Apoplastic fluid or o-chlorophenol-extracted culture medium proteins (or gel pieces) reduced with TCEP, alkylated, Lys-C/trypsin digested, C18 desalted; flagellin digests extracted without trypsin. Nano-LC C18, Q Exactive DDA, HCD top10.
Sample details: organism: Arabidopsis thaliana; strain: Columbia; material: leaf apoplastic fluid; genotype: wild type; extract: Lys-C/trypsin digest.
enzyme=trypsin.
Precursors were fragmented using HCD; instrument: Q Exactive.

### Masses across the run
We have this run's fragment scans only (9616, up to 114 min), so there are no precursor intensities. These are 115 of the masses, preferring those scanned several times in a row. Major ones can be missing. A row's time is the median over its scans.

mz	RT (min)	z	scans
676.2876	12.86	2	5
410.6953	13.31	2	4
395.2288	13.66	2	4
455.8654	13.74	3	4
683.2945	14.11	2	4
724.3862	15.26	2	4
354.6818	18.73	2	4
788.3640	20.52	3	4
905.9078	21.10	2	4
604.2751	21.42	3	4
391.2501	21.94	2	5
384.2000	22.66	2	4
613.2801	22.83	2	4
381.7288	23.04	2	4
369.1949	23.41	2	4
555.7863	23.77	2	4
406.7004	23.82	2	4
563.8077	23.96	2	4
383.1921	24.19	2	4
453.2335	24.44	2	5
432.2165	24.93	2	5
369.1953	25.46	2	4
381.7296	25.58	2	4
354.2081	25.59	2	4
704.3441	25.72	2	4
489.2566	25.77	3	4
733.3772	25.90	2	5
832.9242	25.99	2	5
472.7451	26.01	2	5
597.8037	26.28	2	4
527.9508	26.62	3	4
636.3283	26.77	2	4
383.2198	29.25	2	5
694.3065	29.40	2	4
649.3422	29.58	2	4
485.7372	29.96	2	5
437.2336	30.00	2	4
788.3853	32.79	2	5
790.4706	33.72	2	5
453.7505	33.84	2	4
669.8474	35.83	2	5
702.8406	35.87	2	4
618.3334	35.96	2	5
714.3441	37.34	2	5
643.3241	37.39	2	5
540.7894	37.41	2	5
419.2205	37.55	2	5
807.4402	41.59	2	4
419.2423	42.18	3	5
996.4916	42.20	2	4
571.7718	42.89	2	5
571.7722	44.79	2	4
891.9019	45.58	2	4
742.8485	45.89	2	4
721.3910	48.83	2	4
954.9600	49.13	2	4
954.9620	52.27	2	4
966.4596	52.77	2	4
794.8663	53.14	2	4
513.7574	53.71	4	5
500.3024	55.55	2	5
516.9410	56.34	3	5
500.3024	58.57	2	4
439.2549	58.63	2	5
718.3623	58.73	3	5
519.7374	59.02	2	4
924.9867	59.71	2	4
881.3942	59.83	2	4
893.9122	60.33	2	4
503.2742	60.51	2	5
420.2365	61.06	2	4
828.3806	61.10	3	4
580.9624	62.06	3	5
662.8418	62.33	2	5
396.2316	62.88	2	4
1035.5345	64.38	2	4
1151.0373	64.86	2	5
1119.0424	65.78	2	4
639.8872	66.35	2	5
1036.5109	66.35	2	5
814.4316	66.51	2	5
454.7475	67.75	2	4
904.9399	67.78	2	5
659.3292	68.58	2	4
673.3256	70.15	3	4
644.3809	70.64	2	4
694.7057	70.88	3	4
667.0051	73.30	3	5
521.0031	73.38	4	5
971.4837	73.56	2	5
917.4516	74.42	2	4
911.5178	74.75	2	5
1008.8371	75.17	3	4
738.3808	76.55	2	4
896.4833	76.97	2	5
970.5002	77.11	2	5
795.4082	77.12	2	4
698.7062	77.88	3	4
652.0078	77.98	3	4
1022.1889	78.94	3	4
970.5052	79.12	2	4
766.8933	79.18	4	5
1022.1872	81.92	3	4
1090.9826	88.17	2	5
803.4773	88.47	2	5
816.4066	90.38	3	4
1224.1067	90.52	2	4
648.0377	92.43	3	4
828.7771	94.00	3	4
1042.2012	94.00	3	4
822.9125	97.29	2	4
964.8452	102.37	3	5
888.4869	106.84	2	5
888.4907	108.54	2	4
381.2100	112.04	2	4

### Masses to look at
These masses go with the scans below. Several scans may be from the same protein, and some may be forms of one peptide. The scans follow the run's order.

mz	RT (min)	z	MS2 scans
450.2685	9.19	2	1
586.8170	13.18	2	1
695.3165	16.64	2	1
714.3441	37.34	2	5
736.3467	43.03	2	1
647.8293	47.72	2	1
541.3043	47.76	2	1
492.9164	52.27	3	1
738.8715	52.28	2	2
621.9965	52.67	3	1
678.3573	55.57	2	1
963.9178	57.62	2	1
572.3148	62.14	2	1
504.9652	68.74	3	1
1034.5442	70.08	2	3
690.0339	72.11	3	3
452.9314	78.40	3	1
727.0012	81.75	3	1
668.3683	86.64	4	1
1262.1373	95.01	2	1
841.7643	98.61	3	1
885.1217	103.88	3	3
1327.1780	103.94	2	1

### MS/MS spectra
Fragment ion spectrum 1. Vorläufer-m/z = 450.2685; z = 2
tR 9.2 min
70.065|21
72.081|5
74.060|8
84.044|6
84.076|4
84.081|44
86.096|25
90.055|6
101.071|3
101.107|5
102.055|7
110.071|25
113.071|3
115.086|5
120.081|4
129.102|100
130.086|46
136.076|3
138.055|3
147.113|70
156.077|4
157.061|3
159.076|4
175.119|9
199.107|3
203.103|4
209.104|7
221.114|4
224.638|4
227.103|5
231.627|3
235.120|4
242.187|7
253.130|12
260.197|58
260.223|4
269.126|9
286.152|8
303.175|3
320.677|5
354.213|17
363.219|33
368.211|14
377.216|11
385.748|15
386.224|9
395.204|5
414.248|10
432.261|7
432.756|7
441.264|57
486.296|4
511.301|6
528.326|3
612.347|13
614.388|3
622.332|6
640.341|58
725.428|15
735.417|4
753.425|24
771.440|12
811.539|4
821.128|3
Likeliest peptide: ERKPELK (prob. 0.99)
Peak assignments: imm(P) (70.07), imm(E-H2O) (84.04), imm(K-NH3) (84.08), imm(L/I) (86.10), imm(K) (101.11), a1 (102.06), y1-H2O (129.10), y1-NH3 (130.09), y1 (147.11), internal-PE-CO (199.11), internal-PE (227.10), y2-H2O (242.19), y2 (260.20), b2-NH3 (269.13), b2 (286.15), b5^2+ (320.68), b6-H2O^2+ (368.21), b6^2+ (377.22), y6^2+ (385.75), b3 (414.25), prec-H2O^2+ (441.26), y4 (486.30), b4 (511.30), a5 (612.35), y5 (614.39), b5-H2O (622.33), b5 (640.34), a6 (725.43), b6-H2O (735.42), b6 (753.43)

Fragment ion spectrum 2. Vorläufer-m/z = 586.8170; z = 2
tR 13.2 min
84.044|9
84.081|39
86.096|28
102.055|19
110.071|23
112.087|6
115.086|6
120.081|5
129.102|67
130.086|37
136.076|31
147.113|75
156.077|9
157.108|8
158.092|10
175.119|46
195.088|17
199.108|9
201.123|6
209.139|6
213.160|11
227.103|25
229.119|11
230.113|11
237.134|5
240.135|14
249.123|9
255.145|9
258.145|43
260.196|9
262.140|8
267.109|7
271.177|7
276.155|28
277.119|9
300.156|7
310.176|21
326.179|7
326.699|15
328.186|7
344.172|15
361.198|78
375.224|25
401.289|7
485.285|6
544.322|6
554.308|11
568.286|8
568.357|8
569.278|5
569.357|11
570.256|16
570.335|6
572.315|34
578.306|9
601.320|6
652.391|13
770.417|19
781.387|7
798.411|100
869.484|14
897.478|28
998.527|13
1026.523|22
Likeliest peptide: RGGLTSPEVEK (prob. 0.99)
Peak assignments: imm(E-H2O) (84.04), imm(K-NH3) (84.08), imm(L/I) (86.10), imm(E) (102.06), imm(R-NH3) (112.09), y1-H2O (129.10), y1-NH3 (130.09), y1 (147.11), internal-PE-CO (199.11), internal-EV-CO (201.12), internal-PE (227.10), internal-EV (229.12), y2-H2O (258.15), y2 (276.16), b7-H2O^2+ (326.18), y3 (375.22), b5 (485.29), a6 (544.32), b6-H2O (554.31), b6 (572.32), prec-NH3^2+ (578.31), y5 (601.32), a8 (770.42), b8-NH3 (781.39), b8 (798.41), a9 (869.48), b9 (897.48), a10 (998.53), b10 (1026.52)

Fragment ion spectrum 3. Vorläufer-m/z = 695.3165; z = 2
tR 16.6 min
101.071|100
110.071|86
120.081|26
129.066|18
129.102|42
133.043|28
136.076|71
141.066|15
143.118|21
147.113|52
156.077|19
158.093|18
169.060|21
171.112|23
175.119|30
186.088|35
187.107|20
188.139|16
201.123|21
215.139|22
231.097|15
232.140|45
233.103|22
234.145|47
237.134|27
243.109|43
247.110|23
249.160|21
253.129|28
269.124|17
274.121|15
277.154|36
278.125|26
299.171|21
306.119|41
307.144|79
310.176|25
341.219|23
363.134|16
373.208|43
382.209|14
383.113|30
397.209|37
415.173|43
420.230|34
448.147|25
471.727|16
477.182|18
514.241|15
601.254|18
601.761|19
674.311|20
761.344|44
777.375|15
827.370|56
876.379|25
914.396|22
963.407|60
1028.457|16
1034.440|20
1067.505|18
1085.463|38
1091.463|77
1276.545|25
Likeliest peptide: IGQGASDSGGYYSK (prob. 0.99)
Peak assignments: imm(Q) (101.07), y1-H2O (129.10), imm(Y) (136.08), a2 (143.12), y1 (147.11), b2 (171.11), y2 (234.15), internal-GQG (243.11), b3 (299.17), y3 (397.21), y12-H2O^2+ (601.25), y12-H2O^2+ M+1 (601.76), y6 (674.31), y7 (761.34), y8 (876.38), y9 (963.41), y10 (1034.44), y11 (1091.46), y13 (1276.55)

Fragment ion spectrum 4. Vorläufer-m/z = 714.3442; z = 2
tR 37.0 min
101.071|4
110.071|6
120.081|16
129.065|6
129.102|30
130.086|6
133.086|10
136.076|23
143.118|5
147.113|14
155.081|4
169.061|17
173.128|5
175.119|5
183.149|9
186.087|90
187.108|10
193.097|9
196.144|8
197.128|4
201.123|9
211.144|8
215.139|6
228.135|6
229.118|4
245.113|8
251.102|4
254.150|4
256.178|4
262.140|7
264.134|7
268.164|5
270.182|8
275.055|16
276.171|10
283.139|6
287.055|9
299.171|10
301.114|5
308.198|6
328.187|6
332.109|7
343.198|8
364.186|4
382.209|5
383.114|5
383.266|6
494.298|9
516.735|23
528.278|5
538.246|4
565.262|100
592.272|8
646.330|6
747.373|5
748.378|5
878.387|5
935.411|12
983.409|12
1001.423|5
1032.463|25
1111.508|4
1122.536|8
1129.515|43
Likeliest peptide: GQLPPGPQDEFDK (prob. 0.99)
Peak assignments: imm(Q) (101.07), imm(F) (120.08), y1-H2O (129.10), y1-NH3 (130.09), y1 (147.11), internal-PG (155.08), b2-NH3 (169.06), internal-LP-CO (183.15), b2 (186.09), internal-LP (211.14), y2-NH3 (245.11), y2 (262.14), internal-GPQ (283.14), b3 (299.17), internal-LPP (308.20), y9^2+ (516.74), y4 (538.25), y10^2+ (565.26), internal-PPGPQD (592.27), y7 (878.39), y8 (935.41), y9 (1032.46), y10-H2O (1111.51), y10 (1129.52)

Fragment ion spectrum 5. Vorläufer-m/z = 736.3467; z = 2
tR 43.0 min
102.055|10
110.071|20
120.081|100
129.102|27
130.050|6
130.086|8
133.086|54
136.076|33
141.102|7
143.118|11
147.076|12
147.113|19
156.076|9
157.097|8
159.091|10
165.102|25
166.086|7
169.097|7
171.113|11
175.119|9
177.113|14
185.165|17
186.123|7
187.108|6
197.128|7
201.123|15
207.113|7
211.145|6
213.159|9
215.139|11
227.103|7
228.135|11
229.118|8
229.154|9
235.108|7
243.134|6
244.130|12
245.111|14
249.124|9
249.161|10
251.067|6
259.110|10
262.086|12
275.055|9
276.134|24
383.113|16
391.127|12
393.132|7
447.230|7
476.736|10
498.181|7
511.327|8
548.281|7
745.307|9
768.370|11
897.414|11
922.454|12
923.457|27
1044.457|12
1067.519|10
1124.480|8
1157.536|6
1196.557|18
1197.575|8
Likeliest peptide: FQEGLEC(cam)GGAYLK (prob. 0.90)
Peak assignments: imm(E) (102.06), imm(F) (120.08), y1-H2O (129.10), y1-NH3 (130.09), imm(Y) (136.08), y1 (147.11), b2-NH3 (259.11), b2 (276.13), y7 (768.37), y8 (897.41), y10 (1067.52), y11 (1196.56)

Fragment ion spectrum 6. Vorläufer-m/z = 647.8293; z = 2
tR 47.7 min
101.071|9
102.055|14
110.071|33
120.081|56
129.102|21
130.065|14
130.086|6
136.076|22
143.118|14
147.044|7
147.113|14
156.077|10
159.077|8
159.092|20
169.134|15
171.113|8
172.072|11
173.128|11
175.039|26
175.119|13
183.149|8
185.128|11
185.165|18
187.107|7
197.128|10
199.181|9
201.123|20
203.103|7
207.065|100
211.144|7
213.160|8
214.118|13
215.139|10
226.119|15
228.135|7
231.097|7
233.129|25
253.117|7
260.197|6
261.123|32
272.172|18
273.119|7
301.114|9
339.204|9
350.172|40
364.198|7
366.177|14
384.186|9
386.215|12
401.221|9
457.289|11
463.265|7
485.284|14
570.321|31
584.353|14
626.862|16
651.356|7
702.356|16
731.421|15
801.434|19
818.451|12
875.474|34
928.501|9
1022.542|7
Likeliest peptide: ASGGFGSFVVNPR (prob. 0.99)
Peak assignments: imm(F) (120.08), b2 (159.08), y1 (175.12), y2 (272.17), b4 (273.12), y3 (386.22), y7-NH3^2+ (401.22), y4 (485.28), y5 (584.35), y6 (731.42), y7-NH3 (801.43), y7 (818.45), y8 (875.47), y9 (1022.54)

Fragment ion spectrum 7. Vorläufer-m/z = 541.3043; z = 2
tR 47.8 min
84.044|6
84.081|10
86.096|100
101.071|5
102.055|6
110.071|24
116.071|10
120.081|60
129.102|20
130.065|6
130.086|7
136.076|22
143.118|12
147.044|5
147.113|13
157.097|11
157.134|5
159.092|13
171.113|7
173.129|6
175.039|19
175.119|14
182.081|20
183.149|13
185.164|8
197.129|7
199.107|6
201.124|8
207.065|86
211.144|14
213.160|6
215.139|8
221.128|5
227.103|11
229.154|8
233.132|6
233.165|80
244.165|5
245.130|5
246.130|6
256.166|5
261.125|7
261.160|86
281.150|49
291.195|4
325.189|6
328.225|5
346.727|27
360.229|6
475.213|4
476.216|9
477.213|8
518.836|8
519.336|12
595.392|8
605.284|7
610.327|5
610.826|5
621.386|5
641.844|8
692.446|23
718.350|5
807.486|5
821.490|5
Likeliest peptide: YPEPPLLPR (prob. 0.98)
Peak assignments: imm(E-H2O) (84.04), imm(L/I) (86.10), imm(E) (102.06), imm(Y) (136.08), y1 (175.12), b2 (261.13), y6^2+ (346.73), y5 (595.39), y6 (692.45), y7 (821.49)

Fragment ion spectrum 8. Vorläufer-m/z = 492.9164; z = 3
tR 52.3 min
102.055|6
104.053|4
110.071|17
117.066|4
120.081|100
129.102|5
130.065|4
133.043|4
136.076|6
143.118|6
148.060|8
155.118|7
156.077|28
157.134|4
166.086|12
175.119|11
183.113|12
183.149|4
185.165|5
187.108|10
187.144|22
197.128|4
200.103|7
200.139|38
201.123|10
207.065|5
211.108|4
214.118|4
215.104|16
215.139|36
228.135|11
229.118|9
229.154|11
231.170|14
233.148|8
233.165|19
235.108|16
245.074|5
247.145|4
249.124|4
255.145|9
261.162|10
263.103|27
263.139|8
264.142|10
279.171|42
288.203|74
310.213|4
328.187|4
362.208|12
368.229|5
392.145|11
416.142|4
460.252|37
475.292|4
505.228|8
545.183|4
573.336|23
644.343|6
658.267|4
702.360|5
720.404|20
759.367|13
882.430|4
Likeliest peptide: INGEDEVFIGDIR (prob. 0.99)
Peak assignments: imm(E) (102.06), imm(F) (120.08), y1 (175.12), a2 (200.14), b2-NH3 (211.11), b2 (228.14), y2 (288.20), internal-NGED (416.14), y4 (460.25), y5 (573.34), b6 (658.27), y6 (720.40)

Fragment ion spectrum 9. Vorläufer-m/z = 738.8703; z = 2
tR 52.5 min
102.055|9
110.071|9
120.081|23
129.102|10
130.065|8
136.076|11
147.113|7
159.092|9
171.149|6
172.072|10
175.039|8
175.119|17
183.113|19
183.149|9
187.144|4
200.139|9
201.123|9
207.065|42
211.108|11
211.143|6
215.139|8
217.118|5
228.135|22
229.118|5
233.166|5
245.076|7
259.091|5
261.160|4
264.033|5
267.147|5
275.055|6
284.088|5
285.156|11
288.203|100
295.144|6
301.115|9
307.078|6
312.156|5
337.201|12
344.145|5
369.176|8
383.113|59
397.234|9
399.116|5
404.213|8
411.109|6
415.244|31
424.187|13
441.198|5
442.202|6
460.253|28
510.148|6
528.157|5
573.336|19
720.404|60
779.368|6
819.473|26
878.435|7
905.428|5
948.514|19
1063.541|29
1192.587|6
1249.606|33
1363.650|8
Same neutral mass as scan 8, at another charge and at about the same time. Shared peaks include that scan's b2, y1, y2, y4, y5 and y6.
Likeliest peptide: INGEDEVFIGDIR (prob. 0.99)
Peak assignments: imm(E) (102.06), imm(F) (120.08), internal-NG (172.07), y1 (175.12), a2 (200.14), internal-EV-CO (201.12), b2-NH3 (211.11), b2 (228.14), internal-EV (229.12), internal-FI-CO (233.17), internal-ED (245.08), internal-FI (261.16), b3-H2O (267.15), b3 (285.16), y2 (288.20), internal-NGE (301.12), internal-DEV (344.15), y4 (460.25), y5 (573.34), y6 (720.40), y7 (819.47), y8 (948.51), y9 (1063.54), y10 (1192.59), y11 (1249.61), y12 (1363.65)

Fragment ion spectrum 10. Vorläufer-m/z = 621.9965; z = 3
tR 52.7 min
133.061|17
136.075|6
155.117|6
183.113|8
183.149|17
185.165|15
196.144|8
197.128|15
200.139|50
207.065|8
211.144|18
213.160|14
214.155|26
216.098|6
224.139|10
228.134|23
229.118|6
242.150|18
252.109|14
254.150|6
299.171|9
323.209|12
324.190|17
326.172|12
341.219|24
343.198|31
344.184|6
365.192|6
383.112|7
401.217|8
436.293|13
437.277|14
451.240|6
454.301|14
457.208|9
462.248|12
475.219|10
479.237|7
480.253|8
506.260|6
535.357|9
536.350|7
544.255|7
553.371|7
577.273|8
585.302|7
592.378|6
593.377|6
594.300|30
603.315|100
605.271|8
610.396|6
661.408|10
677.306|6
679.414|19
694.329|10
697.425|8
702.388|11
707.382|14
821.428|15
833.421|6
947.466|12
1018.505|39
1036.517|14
Likeliest peptide: QIVLVGSMGGTNINHPLN (prob. 0.99)
Peak assignments: y1 (133.06), internal-PL-CO (183.15), internal-IV-CO (185.17), internal-PL (211.14), internal-IV (213.16), a2 (214.16), internal-TN (216.10), b2-H2O (224.14), y2-H2O (228.13), y2-NH3 (229.12), b2 (242.15), internal-NH (252.11), b3-H2O (323.21), b3-NH3 (324.19), y3-NH3 (326.17), b3 (341.22), y3 (343.20), internal-INH (365.19), b4-H2O (436.29), b4-NH3 (437.28), b4 (454.30), y4-H2O (462.25), internal-NINH (479.24), y4 (480.25), b5-H2O (535.36), b5-NH3 (536.35), b5 (553.37), y5-NH3 (577.27), b6-H2O (592.38), y5 (594.30), b6 (610.40), b7-H2O (679.41), b7 (697.43), y6 (707.38), y7 (821.43), y10-H2O (1018.51), y10 (1036.52)

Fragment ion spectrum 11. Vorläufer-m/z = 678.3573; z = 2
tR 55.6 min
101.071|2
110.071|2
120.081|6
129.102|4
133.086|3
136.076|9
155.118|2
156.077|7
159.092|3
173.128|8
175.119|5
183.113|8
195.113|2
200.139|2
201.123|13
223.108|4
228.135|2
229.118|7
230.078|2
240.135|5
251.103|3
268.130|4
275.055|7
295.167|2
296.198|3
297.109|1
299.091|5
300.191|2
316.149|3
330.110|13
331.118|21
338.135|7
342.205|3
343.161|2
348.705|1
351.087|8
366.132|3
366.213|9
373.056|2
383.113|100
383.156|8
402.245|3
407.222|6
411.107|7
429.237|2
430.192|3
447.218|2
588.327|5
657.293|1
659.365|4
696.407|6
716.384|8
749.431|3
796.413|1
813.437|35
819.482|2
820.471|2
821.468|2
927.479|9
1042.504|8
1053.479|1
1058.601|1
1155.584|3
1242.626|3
Likeliest peptide: ISLDNPGAWNLR (prob. 0.99)
Peak assignments: imm(W) (159.09), a2 (173.13), y1 (175.12), b2-H2O (183.11), b2 (201.12), b3-H2O (296.20), internal-SLD (316.15), internal-LDN (343.16), y3 (402.25), y7^2+ (407.22), b4 (429.24), internal-SLDN (430.19), y4 (588.33), y5 (659.37), y6 (716.38), y7-NH3 (796.41), y7 (813.44), y8 (927.48), y9 (1042.50), y10 (1155.58), y11 (1242.63)

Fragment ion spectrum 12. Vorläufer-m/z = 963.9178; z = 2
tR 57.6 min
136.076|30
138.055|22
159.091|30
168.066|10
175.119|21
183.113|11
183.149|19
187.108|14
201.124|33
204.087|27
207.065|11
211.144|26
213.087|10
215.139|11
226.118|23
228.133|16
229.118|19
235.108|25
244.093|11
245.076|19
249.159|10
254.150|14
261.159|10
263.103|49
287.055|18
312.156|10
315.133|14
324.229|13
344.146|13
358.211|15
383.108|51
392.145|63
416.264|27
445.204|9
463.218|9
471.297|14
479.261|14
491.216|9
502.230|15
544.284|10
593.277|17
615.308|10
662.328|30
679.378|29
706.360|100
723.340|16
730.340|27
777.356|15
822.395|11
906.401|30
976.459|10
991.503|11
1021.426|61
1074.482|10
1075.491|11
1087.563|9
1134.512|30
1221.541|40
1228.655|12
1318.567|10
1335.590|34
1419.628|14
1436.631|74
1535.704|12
Likeliest peptide: FDEVTNSLDEDMDQIR (prob. 0.99)
Peak assignments: y1 (175.12), a2 (235.11), b2 (263.10), internal-DEV (344.15), b3 (392.15), y3 (416.26), a4 (463.22), b4 (491.22), y5 (662.33), y6 (777.36), y7 (906.40), y8 (1021.43), y9 (1134.51), y10 (1221.54), y11-NH3 (1318.57), y11 (1335.59), y12 (1436.63), y13 (1535.70)

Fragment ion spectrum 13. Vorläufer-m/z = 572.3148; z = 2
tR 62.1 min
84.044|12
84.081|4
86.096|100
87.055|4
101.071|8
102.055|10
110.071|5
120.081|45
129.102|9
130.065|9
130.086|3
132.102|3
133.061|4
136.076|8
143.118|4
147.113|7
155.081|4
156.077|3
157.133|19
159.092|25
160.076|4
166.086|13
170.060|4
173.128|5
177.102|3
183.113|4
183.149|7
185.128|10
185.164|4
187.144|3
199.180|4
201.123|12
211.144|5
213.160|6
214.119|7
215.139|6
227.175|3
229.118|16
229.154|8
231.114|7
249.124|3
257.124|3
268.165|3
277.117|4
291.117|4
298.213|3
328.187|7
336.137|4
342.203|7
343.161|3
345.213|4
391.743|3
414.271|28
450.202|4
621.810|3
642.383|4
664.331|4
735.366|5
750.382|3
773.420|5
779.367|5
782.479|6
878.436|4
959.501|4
Likeliest peptide: AIWMLDPGIK (prob. 0.99)
Peak assignments: imm(K-NH3) (84.08), imm(L/I) (86.10), y1-H2O (129.10), y1-NH3 (130.09), y1 (147.11), a2 (157.13), imm(W) (159.09), b2 (185.13), internal-PGI (268.17), y4 (414.27), y6 (642.38), y7 (773.42), y8 (959.50)

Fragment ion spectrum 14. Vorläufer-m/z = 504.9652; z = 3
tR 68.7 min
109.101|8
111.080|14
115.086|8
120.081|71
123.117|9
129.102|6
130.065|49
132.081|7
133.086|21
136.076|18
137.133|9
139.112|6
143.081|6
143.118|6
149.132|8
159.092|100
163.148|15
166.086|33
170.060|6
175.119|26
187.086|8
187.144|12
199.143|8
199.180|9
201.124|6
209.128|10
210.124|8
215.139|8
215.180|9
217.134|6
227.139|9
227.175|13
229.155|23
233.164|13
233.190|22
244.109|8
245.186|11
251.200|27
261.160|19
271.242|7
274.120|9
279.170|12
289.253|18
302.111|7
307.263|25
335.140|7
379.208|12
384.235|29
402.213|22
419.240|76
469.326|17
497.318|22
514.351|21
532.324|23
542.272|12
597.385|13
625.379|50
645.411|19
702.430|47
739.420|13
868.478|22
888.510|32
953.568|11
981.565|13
Likeliest peptide: RLNLQWGLIPFR (prob. 0.99)
Peak assignments: imm(F) (120.08), imm(W) (159.09), y1 (175.12), internal-LI-CO (199.18), y3^2+ (210.12), internal-LI (227.18), internal-WG (244.11), b3 (384.24), y3-NH3 (402.21), y3 (419.24), a4 (469.33), b4 (497.32), y4 (532.32), internal-NLQW (542.27), a5 (597.39), b5 (625.38), y5 (645.41), y6 (702.43), b7 (868.48), y7 (888.51), a8 (953.57), b8 (981.57)

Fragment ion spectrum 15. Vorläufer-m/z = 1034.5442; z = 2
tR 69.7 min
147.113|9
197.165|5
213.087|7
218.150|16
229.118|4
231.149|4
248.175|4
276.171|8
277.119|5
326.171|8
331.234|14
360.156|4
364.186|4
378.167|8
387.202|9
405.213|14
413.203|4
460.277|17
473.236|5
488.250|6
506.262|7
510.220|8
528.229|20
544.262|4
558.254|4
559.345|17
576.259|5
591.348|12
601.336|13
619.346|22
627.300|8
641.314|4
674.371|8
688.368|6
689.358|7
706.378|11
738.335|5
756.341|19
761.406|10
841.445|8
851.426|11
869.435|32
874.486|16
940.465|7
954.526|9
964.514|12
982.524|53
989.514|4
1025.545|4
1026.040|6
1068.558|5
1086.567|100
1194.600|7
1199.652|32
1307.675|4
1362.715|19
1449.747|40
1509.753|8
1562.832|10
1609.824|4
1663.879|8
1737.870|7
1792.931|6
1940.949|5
Likeliest peptide: KFETLSYLPDLSDVELAK (prob. 0.99)
Peak assignments: y1 (147.11), internal-PD (213.09), y2 (218.15), internal-DL (229.12), a2 (248.18), b2 (276.17), internal-FE (277.12), internal-LPD (326.17), y3 (331.23), internal-FET-H2O (360.16), internal-LSY (364.19), internal-FET (378.17), b3-H2O (387.20), b3 (405.21), internal-PDLS (413.20), y4 (460.28), b4-H2O (488.25), b4 (506.26), internal-PDLSD (528.23), y5 (559.35), a5 (591.35), b5-H2O (601.34), b5 (619.35), internal-PDLSDV (627.30), y6 (674.37), b6-H2O (688.37), b6 (706.38), y7 (761.41), a7 (841.45), b7-H2O (851.43), b7 (869.44), y8 (874.49), a8 (954.53), b8-H2O (964.51), b8 (982.52), y9 (989.51), prec-H2O^2+ (1025.55), prec-NH3^2+ (1026.04), y10-H2O (1068.56), y10 (1086.57), b10 (1194.60), y11 (1199.65), y12 (1362.72), y13 (1449.75), b13 (1509.75), y14 (1562.83), y15 (1663.88), b15 (1737.87), y16 (1792.93)

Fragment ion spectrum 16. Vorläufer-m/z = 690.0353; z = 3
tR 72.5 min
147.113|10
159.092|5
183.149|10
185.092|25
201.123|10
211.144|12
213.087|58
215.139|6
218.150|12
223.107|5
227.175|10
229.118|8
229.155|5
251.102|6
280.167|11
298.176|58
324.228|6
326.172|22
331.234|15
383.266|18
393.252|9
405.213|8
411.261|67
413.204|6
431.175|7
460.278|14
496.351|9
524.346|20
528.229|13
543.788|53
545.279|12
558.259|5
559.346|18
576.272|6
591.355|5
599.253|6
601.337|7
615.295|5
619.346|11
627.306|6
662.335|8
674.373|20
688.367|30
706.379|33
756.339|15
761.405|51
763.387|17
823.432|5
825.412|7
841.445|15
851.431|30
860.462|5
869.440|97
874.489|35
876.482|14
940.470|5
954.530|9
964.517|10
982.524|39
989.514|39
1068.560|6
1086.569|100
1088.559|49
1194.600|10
The same neutral mass as scan 15, in a different charge state, but 3 min later. Shared peaks include that scan's y3, y4, y5, y6, y7, y8, y9 and y10.
Likeliest peptide: KFETLSYLPDLSDVELAK (prob. 0.99)
Peak assignments: y1 (147.11), internal-LP-CO (183.15), internal-PD-CO (185.09), y2-NH3 (201.12), internal-LP (211.14), internal-PD (213.09), internal-TL (215.14), y2 (218.15), internal-SY-CO (223.11), internal-DL (229.12), internal-SY (251.10), internal-LPD (326.17), y3 (331.23), b3 (405.21), internal-PDLS (413.20), internal-DLSD (431.18), y4 (460.28), internal-PDLSD (528.23), y10^2+ (543.79), y5 (559.35), a5 (591.36), b5-H2O (601.34), b5 (619.35), y6 (674.37), b6-H2O (688.37), b6 (706.38), y7 (761.41), y15-H2O^2+ (823.43), a7 (841.45), b7-H2O (851.43), b7 (869.44), y8 (874.49), a8 (954.53), b8-H2O (964.52), b8 (982.52), y9 (989.51), y10-H2O (1068.56), y10 (1086.57), b10 (1194.60)

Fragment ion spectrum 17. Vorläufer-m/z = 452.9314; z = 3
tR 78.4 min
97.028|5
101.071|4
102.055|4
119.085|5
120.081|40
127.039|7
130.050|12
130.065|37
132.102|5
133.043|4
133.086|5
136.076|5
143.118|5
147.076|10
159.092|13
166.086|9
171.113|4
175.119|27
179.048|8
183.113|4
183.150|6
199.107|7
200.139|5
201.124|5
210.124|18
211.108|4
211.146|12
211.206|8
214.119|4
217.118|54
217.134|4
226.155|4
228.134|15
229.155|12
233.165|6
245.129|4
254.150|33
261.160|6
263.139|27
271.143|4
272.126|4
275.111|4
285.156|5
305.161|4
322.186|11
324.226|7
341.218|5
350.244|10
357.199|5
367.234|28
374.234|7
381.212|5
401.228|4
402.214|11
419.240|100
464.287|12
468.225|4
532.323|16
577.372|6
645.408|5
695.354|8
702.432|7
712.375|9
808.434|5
Relative to scan 14, this peptide measures about 156.10 Da lighter. The peaks in common include scan 14's y1, y3, y3^2+, y4, y5 and y6. Shifted by that mass: that scan's b3 to 228.13 (b2 here), b4 to 341.22 (b3 here), b7 to 712.38 (b6 here).
Likeliest peptide: LNLQWGLIPFR (prob. 0.99)
Peak assignments: imm(Q) (101.07), imm(F) (120.08), internal-GL-CO (143.12), imm(W) (159.09), internal-GL (171.11), y1 (175.12), internal-IP-CO (183.15), a2 (200.14), y3^2+ (210.12), b2-NH3 (211.11), internal-IP (211.15), internal-PF-CO (217.13), b2 (228.13), internal-PF (245.13), y2-NH3 (305.16), y2 (322.19), internal-LIP (324.23), b3 (341.22), y3-H2O (401.23), y3-NH3 (402.21), y3 (419.24), y4 (532.32), y5 (645.41), b6-NH3 (695.35), y6 (702.43), b6 (712.38), b7-NH3 (808.43)

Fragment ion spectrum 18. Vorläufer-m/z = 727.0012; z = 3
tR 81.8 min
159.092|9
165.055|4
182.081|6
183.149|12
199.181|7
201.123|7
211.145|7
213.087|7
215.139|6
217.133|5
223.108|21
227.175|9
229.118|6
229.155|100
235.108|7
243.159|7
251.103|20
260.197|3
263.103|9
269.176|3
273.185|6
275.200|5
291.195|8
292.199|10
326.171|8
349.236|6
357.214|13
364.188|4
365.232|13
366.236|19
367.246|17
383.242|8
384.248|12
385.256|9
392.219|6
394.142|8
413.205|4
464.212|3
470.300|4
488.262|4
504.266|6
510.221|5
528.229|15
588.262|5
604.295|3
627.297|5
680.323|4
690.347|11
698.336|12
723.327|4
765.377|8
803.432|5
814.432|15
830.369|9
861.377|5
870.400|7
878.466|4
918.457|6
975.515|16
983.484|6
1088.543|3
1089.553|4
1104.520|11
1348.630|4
Likeliest peptide: MSNYDTDVFMPIFDDIQK (prob. 0.60); else none of these (prob. 0.40)
Peak assignments: y8^2+ (488.26), y6 (765.38), y7 (878.47), y8 (975.52), y9-H2O (1088.54), y9-H2O M+1 (1089.55)

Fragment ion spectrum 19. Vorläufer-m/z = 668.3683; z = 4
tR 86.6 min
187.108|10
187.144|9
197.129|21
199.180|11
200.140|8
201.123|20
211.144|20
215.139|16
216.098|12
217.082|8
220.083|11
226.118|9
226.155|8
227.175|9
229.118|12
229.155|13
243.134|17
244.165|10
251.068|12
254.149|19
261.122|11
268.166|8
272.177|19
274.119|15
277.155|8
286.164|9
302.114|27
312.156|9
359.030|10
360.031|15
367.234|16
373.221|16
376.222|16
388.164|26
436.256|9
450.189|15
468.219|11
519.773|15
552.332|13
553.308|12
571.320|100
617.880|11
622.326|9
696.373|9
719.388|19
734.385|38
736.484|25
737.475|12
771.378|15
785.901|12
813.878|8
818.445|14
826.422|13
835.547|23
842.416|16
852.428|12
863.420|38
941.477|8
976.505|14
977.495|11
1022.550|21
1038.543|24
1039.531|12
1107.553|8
Likeliest peptide: ALNKPVIVASQLLESMIEYPTPTR (prob. 0.90)
Peak assignments: b5-NH3^2+ (254.15), y5-H2O^2+ (277.16), y5^2+ (286.16), y3 (373.22), b11-H2O^2+ (552.33), y5-H2O (553.31), y5 (571.32), b12^2+ (617.88), y6 (734.39), b8 (835.55), y7 (863.42), y8 (976.51), y9 (1107.55)

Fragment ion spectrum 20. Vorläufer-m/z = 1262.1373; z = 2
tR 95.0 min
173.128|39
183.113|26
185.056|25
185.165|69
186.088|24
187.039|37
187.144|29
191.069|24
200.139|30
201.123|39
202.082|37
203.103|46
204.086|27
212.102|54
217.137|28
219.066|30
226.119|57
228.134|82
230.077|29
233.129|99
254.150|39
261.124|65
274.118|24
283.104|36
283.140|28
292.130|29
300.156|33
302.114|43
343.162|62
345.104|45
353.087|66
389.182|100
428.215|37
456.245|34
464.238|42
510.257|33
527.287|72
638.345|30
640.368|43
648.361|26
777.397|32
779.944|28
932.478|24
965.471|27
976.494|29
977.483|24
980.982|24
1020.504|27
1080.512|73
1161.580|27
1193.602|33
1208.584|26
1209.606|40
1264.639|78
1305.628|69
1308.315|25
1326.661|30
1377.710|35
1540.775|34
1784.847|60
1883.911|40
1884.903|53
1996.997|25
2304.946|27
Likeliest peptide: NLDLAIVDEYIAISSEEAIETSK (prob. 0.99)
Peak assignments: a2 (200.14), b2 (228.13), internal-DLA (300.16), b3 (343.16), b4 (456.25), y4 (464.24), b5-NH3 (510.26), b5 (527.29), b6 (640.37), y6 (648.36), y7 (777.40), y10 (1080.51), y11 (1193.60), y12 (1264.64), y13 (1377.71), y14 (1540.78), y16 (1784.85), y17 (1883.91), y17 M+1 (1884.90), y18 (1997.00)

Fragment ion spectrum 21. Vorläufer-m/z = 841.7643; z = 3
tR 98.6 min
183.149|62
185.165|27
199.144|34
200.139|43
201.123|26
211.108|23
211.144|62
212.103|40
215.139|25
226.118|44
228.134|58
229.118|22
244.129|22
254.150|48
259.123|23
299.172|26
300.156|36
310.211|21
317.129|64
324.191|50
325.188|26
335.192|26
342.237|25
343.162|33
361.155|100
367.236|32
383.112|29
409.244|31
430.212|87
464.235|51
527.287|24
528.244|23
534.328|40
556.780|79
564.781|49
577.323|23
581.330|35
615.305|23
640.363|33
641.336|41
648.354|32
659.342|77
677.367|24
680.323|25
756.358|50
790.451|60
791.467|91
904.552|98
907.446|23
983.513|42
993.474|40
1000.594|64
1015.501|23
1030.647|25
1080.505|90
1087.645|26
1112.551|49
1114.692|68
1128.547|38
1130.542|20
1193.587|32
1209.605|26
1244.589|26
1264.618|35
Same neutral mass as scan 20, in a different charge state, but 4 min later. Recurring here: that scan's b3, b5, b6, y4, y6, y10, y11 and y12.
Likeliest peptide: NLDLAIVDEYIAISSEEAIETSK (prob. 0.99)
Peak assignments: a2 (200.14), b2-NH3 (211.11), b2 (228.13), internal-DLA (300.16), y3 (335.19), b3 (343.16), y4 (464.24), b5 (527.29), y5 (577.32), b6 (640.36), y6 (648.35), b9 (983.51), y9 (993.47), y10 (1080.51), b10-H2O (1128.55), y11 (1193.59), y12 (1264.62)

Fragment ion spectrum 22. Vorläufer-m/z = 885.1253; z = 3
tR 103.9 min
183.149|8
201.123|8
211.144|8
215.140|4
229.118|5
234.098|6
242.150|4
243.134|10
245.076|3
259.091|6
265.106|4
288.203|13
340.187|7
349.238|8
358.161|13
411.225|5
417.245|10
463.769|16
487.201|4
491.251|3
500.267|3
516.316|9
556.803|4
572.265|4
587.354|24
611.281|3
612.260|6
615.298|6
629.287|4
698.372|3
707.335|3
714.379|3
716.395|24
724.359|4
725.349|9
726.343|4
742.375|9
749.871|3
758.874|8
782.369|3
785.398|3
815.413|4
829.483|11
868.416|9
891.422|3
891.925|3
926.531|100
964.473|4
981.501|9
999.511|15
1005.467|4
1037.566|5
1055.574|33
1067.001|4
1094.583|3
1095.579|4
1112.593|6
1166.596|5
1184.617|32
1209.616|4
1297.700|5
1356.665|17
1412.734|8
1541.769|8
Likeliest peptide: LAGSNEGIGSLIEDLEEPLEAVELR (prob. 0.99)
Peak assignments: internal-PL-CO (183.15), internal-SL (201.12), internal-PL (211.14), internal-IE-CO (215.14), internal-DL (229.12), b3 (242.15), internal-IE (243.13), internal-ED (245.08), internal-EE (259.09), y2 (288.20), internal-EPL (340.19), internal-IED (358.16), internal-PLEA (411.23), y3 (417.25), y8^2+ (463.77), internal-EDLE (487.20), y4 (516.32), b6 (572.27), y5 (587.35), b7-H2O (611.28), b7-NH3 (612.26), b7 (629.29), a8 (714.38), y6 (716.40), b8-H2O (724.36), b8-NH3 (725.35), b8 (742.38), b9-NH3 (782.37), y7 (829.48), b10-H2O (868.42), y8 (926.53), b11-H2O (981.50), b11 (999.51), y9-H2O (1037.57), y9 (1055.57), b12-H2O (1094.58), b12 (1112.59), y10-H2O (1166.60), y10 (1184.62), y11 (1297.70), b14 (1356.67), y12 (1412.73), y13 (1541.77)

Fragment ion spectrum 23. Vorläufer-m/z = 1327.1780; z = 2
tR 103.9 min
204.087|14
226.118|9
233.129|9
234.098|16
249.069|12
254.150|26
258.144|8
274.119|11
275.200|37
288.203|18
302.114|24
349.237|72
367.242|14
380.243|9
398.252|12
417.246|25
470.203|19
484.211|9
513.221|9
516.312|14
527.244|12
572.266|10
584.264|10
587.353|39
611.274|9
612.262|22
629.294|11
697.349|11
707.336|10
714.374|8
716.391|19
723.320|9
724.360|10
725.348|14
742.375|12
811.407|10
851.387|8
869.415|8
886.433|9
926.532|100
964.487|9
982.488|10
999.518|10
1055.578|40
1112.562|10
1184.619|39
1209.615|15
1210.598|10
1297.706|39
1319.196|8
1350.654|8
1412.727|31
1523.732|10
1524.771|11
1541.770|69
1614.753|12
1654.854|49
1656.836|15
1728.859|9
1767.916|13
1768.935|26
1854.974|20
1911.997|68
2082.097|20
Same neutral mass as scan 22, in a different charge state and at about the same time. The peaks in common include that scan's y5, y6, y8, y9, y10, y11, y12 and y13.
Likeliest peptide: LAGSNEGIGSLIEDLEEPLEAVELR (prob. 0.99)
Peak assignments: internal-IGS (258.14), y2 (288.20), y3 (417.25), y4 (516.31), b6 (572.27), y5 (587.35), b7-H2O (611.27), b7-NH3 (612.26), b7 (629.29), a8 (714.37), y6 (716.39), b8-H2O (724.36), b8-NH3 (725.35), b8 (742.38), b10 (886.43), y8 (926.53), b11-NH3 (982.49), b11 (999.52), y9 (1055.58), y10 (1184.62), y11 (1297.71), y12 (1412.73), y13 (1541.77), y14 (1654.85), y16 (1854.97), y17 (1912.00), y19 (2082.10)

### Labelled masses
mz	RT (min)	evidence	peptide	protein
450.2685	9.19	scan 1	ERKPELK	OASB
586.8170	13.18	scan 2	RGGLTSPEVEK	phosphoglucomutase (alpha-D-glucose-1,6-bisphosphate-dependent) (A0A7G2E3S3)
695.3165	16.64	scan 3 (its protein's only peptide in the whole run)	IGQGASDSGGYYSK	PYRD (rests on one peptide)
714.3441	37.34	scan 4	GQLPPGPQDEFDK	SKU5
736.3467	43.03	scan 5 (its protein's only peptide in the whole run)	FQEGLEC(cam)GGAYLK	CNX1 (or a close relative) (rests on one peptide)
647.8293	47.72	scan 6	ASGGFGSFVVNPR	SKU5
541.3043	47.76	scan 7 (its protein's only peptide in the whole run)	YPEPPLLPR	GSTZ1 (rests on one peptide)
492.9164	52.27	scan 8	INGEDEVFIGDIR	At2g37660
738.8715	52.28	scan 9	INGEDEVFIGDIR	At2g37660
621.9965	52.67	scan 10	QIVLVGSMGGTNINHPLN	At2g37660
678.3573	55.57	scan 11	ISLDNPGAWNLR	SKU5
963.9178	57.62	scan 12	FDEVTNSLDEDMDQIR	phosphoglucomutase (alpha-D-glucose-1,6-bisphosphate-dependent) (A0A7G2E3S3)
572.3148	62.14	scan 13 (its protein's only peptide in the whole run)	AIWMLDPGIK	HGL1 (A0A178VA43) (rests on one peptide)
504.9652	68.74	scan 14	RLNLQWGLIPFR	PKP1
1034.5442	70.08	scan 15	KFETLSYLPDLSDVELAK	RBCS-2B (or a close relative)
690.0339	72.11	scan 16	KFETLSYLPDLSDVELAK	RBCS-2B (or a close relative)
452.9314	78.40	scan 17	LNLQWGLIPFR	PKP1
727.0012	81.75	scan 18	MSNYDTDVFMPIFDDIQK (uncertain)	ALATS, if the peptide is right
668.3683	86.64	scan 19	ALNKPVIVASQLLESMIEYPTPTR	PKP1
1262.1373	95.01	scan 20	NLDLAIVDEYIAISSEEAIETSK	OASB
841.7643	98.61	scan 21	NLDLAIVDEYIAISSEEAIETSK	OASB
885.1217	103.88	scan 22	LAGSNEGIGSLIEDLEEPLEAVELR	phosphoglucomutase (alpha-D-glucose-1,6-bisphosphate-dependent) (A0A7G2E3S3)
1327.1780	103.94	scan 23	LAGSNEGIGSLIEDLEEPLEAVELR	phosphoglucomutase (alpha-D-glucose-1,6-bisphosphate-dependent) (A0A7G2E3S3)

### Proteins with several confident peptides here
- Scans 1, 20 and 21: 2 peptides of Cysteine synthase, chloroplastic/chromoplastic (OASB, P47999, Arabidopsis thaliana). These scans cover residues 265-271 and 304-326 of its 392 residues.
- Scans 2, 12, 22 and 23: 3 peptides of phosphoglucomutase (alpha-D-glucose-1,6-bisphosphate-dependent) (AT9943_LOCUS5174, A0A7G2E3S3, Arabidopsis thaliana). These scans cover residues 224-239, 365-375 and 623-647 of its 783 residues.
- Scans 4, 6 and 11: 3 peptides of Monocopper oxidase-like protein SKU5 (SKU5, Q9SU40, Arabidopsis thaliana). These scans cover residues 132-144, 317-329 and 499-510 of its 587 residues.
- Scans 8, 9 and 10: 2 peptides of Uncharacterized protein At2g37660, chloroplastic (At2g37660, O80934, Arabidopsis thaliana). These scans cover residues 118-130 and 199-216 of its 325 residues.
- Scans 14, 17 and 19: 3 peptides of Plastidial pyruvate kinase 1, chloroplastic (PKP1, Q9LIK0, Arabidopsis thaliana). These scans cover residues 393-416 and 539-550 of its 596 residues.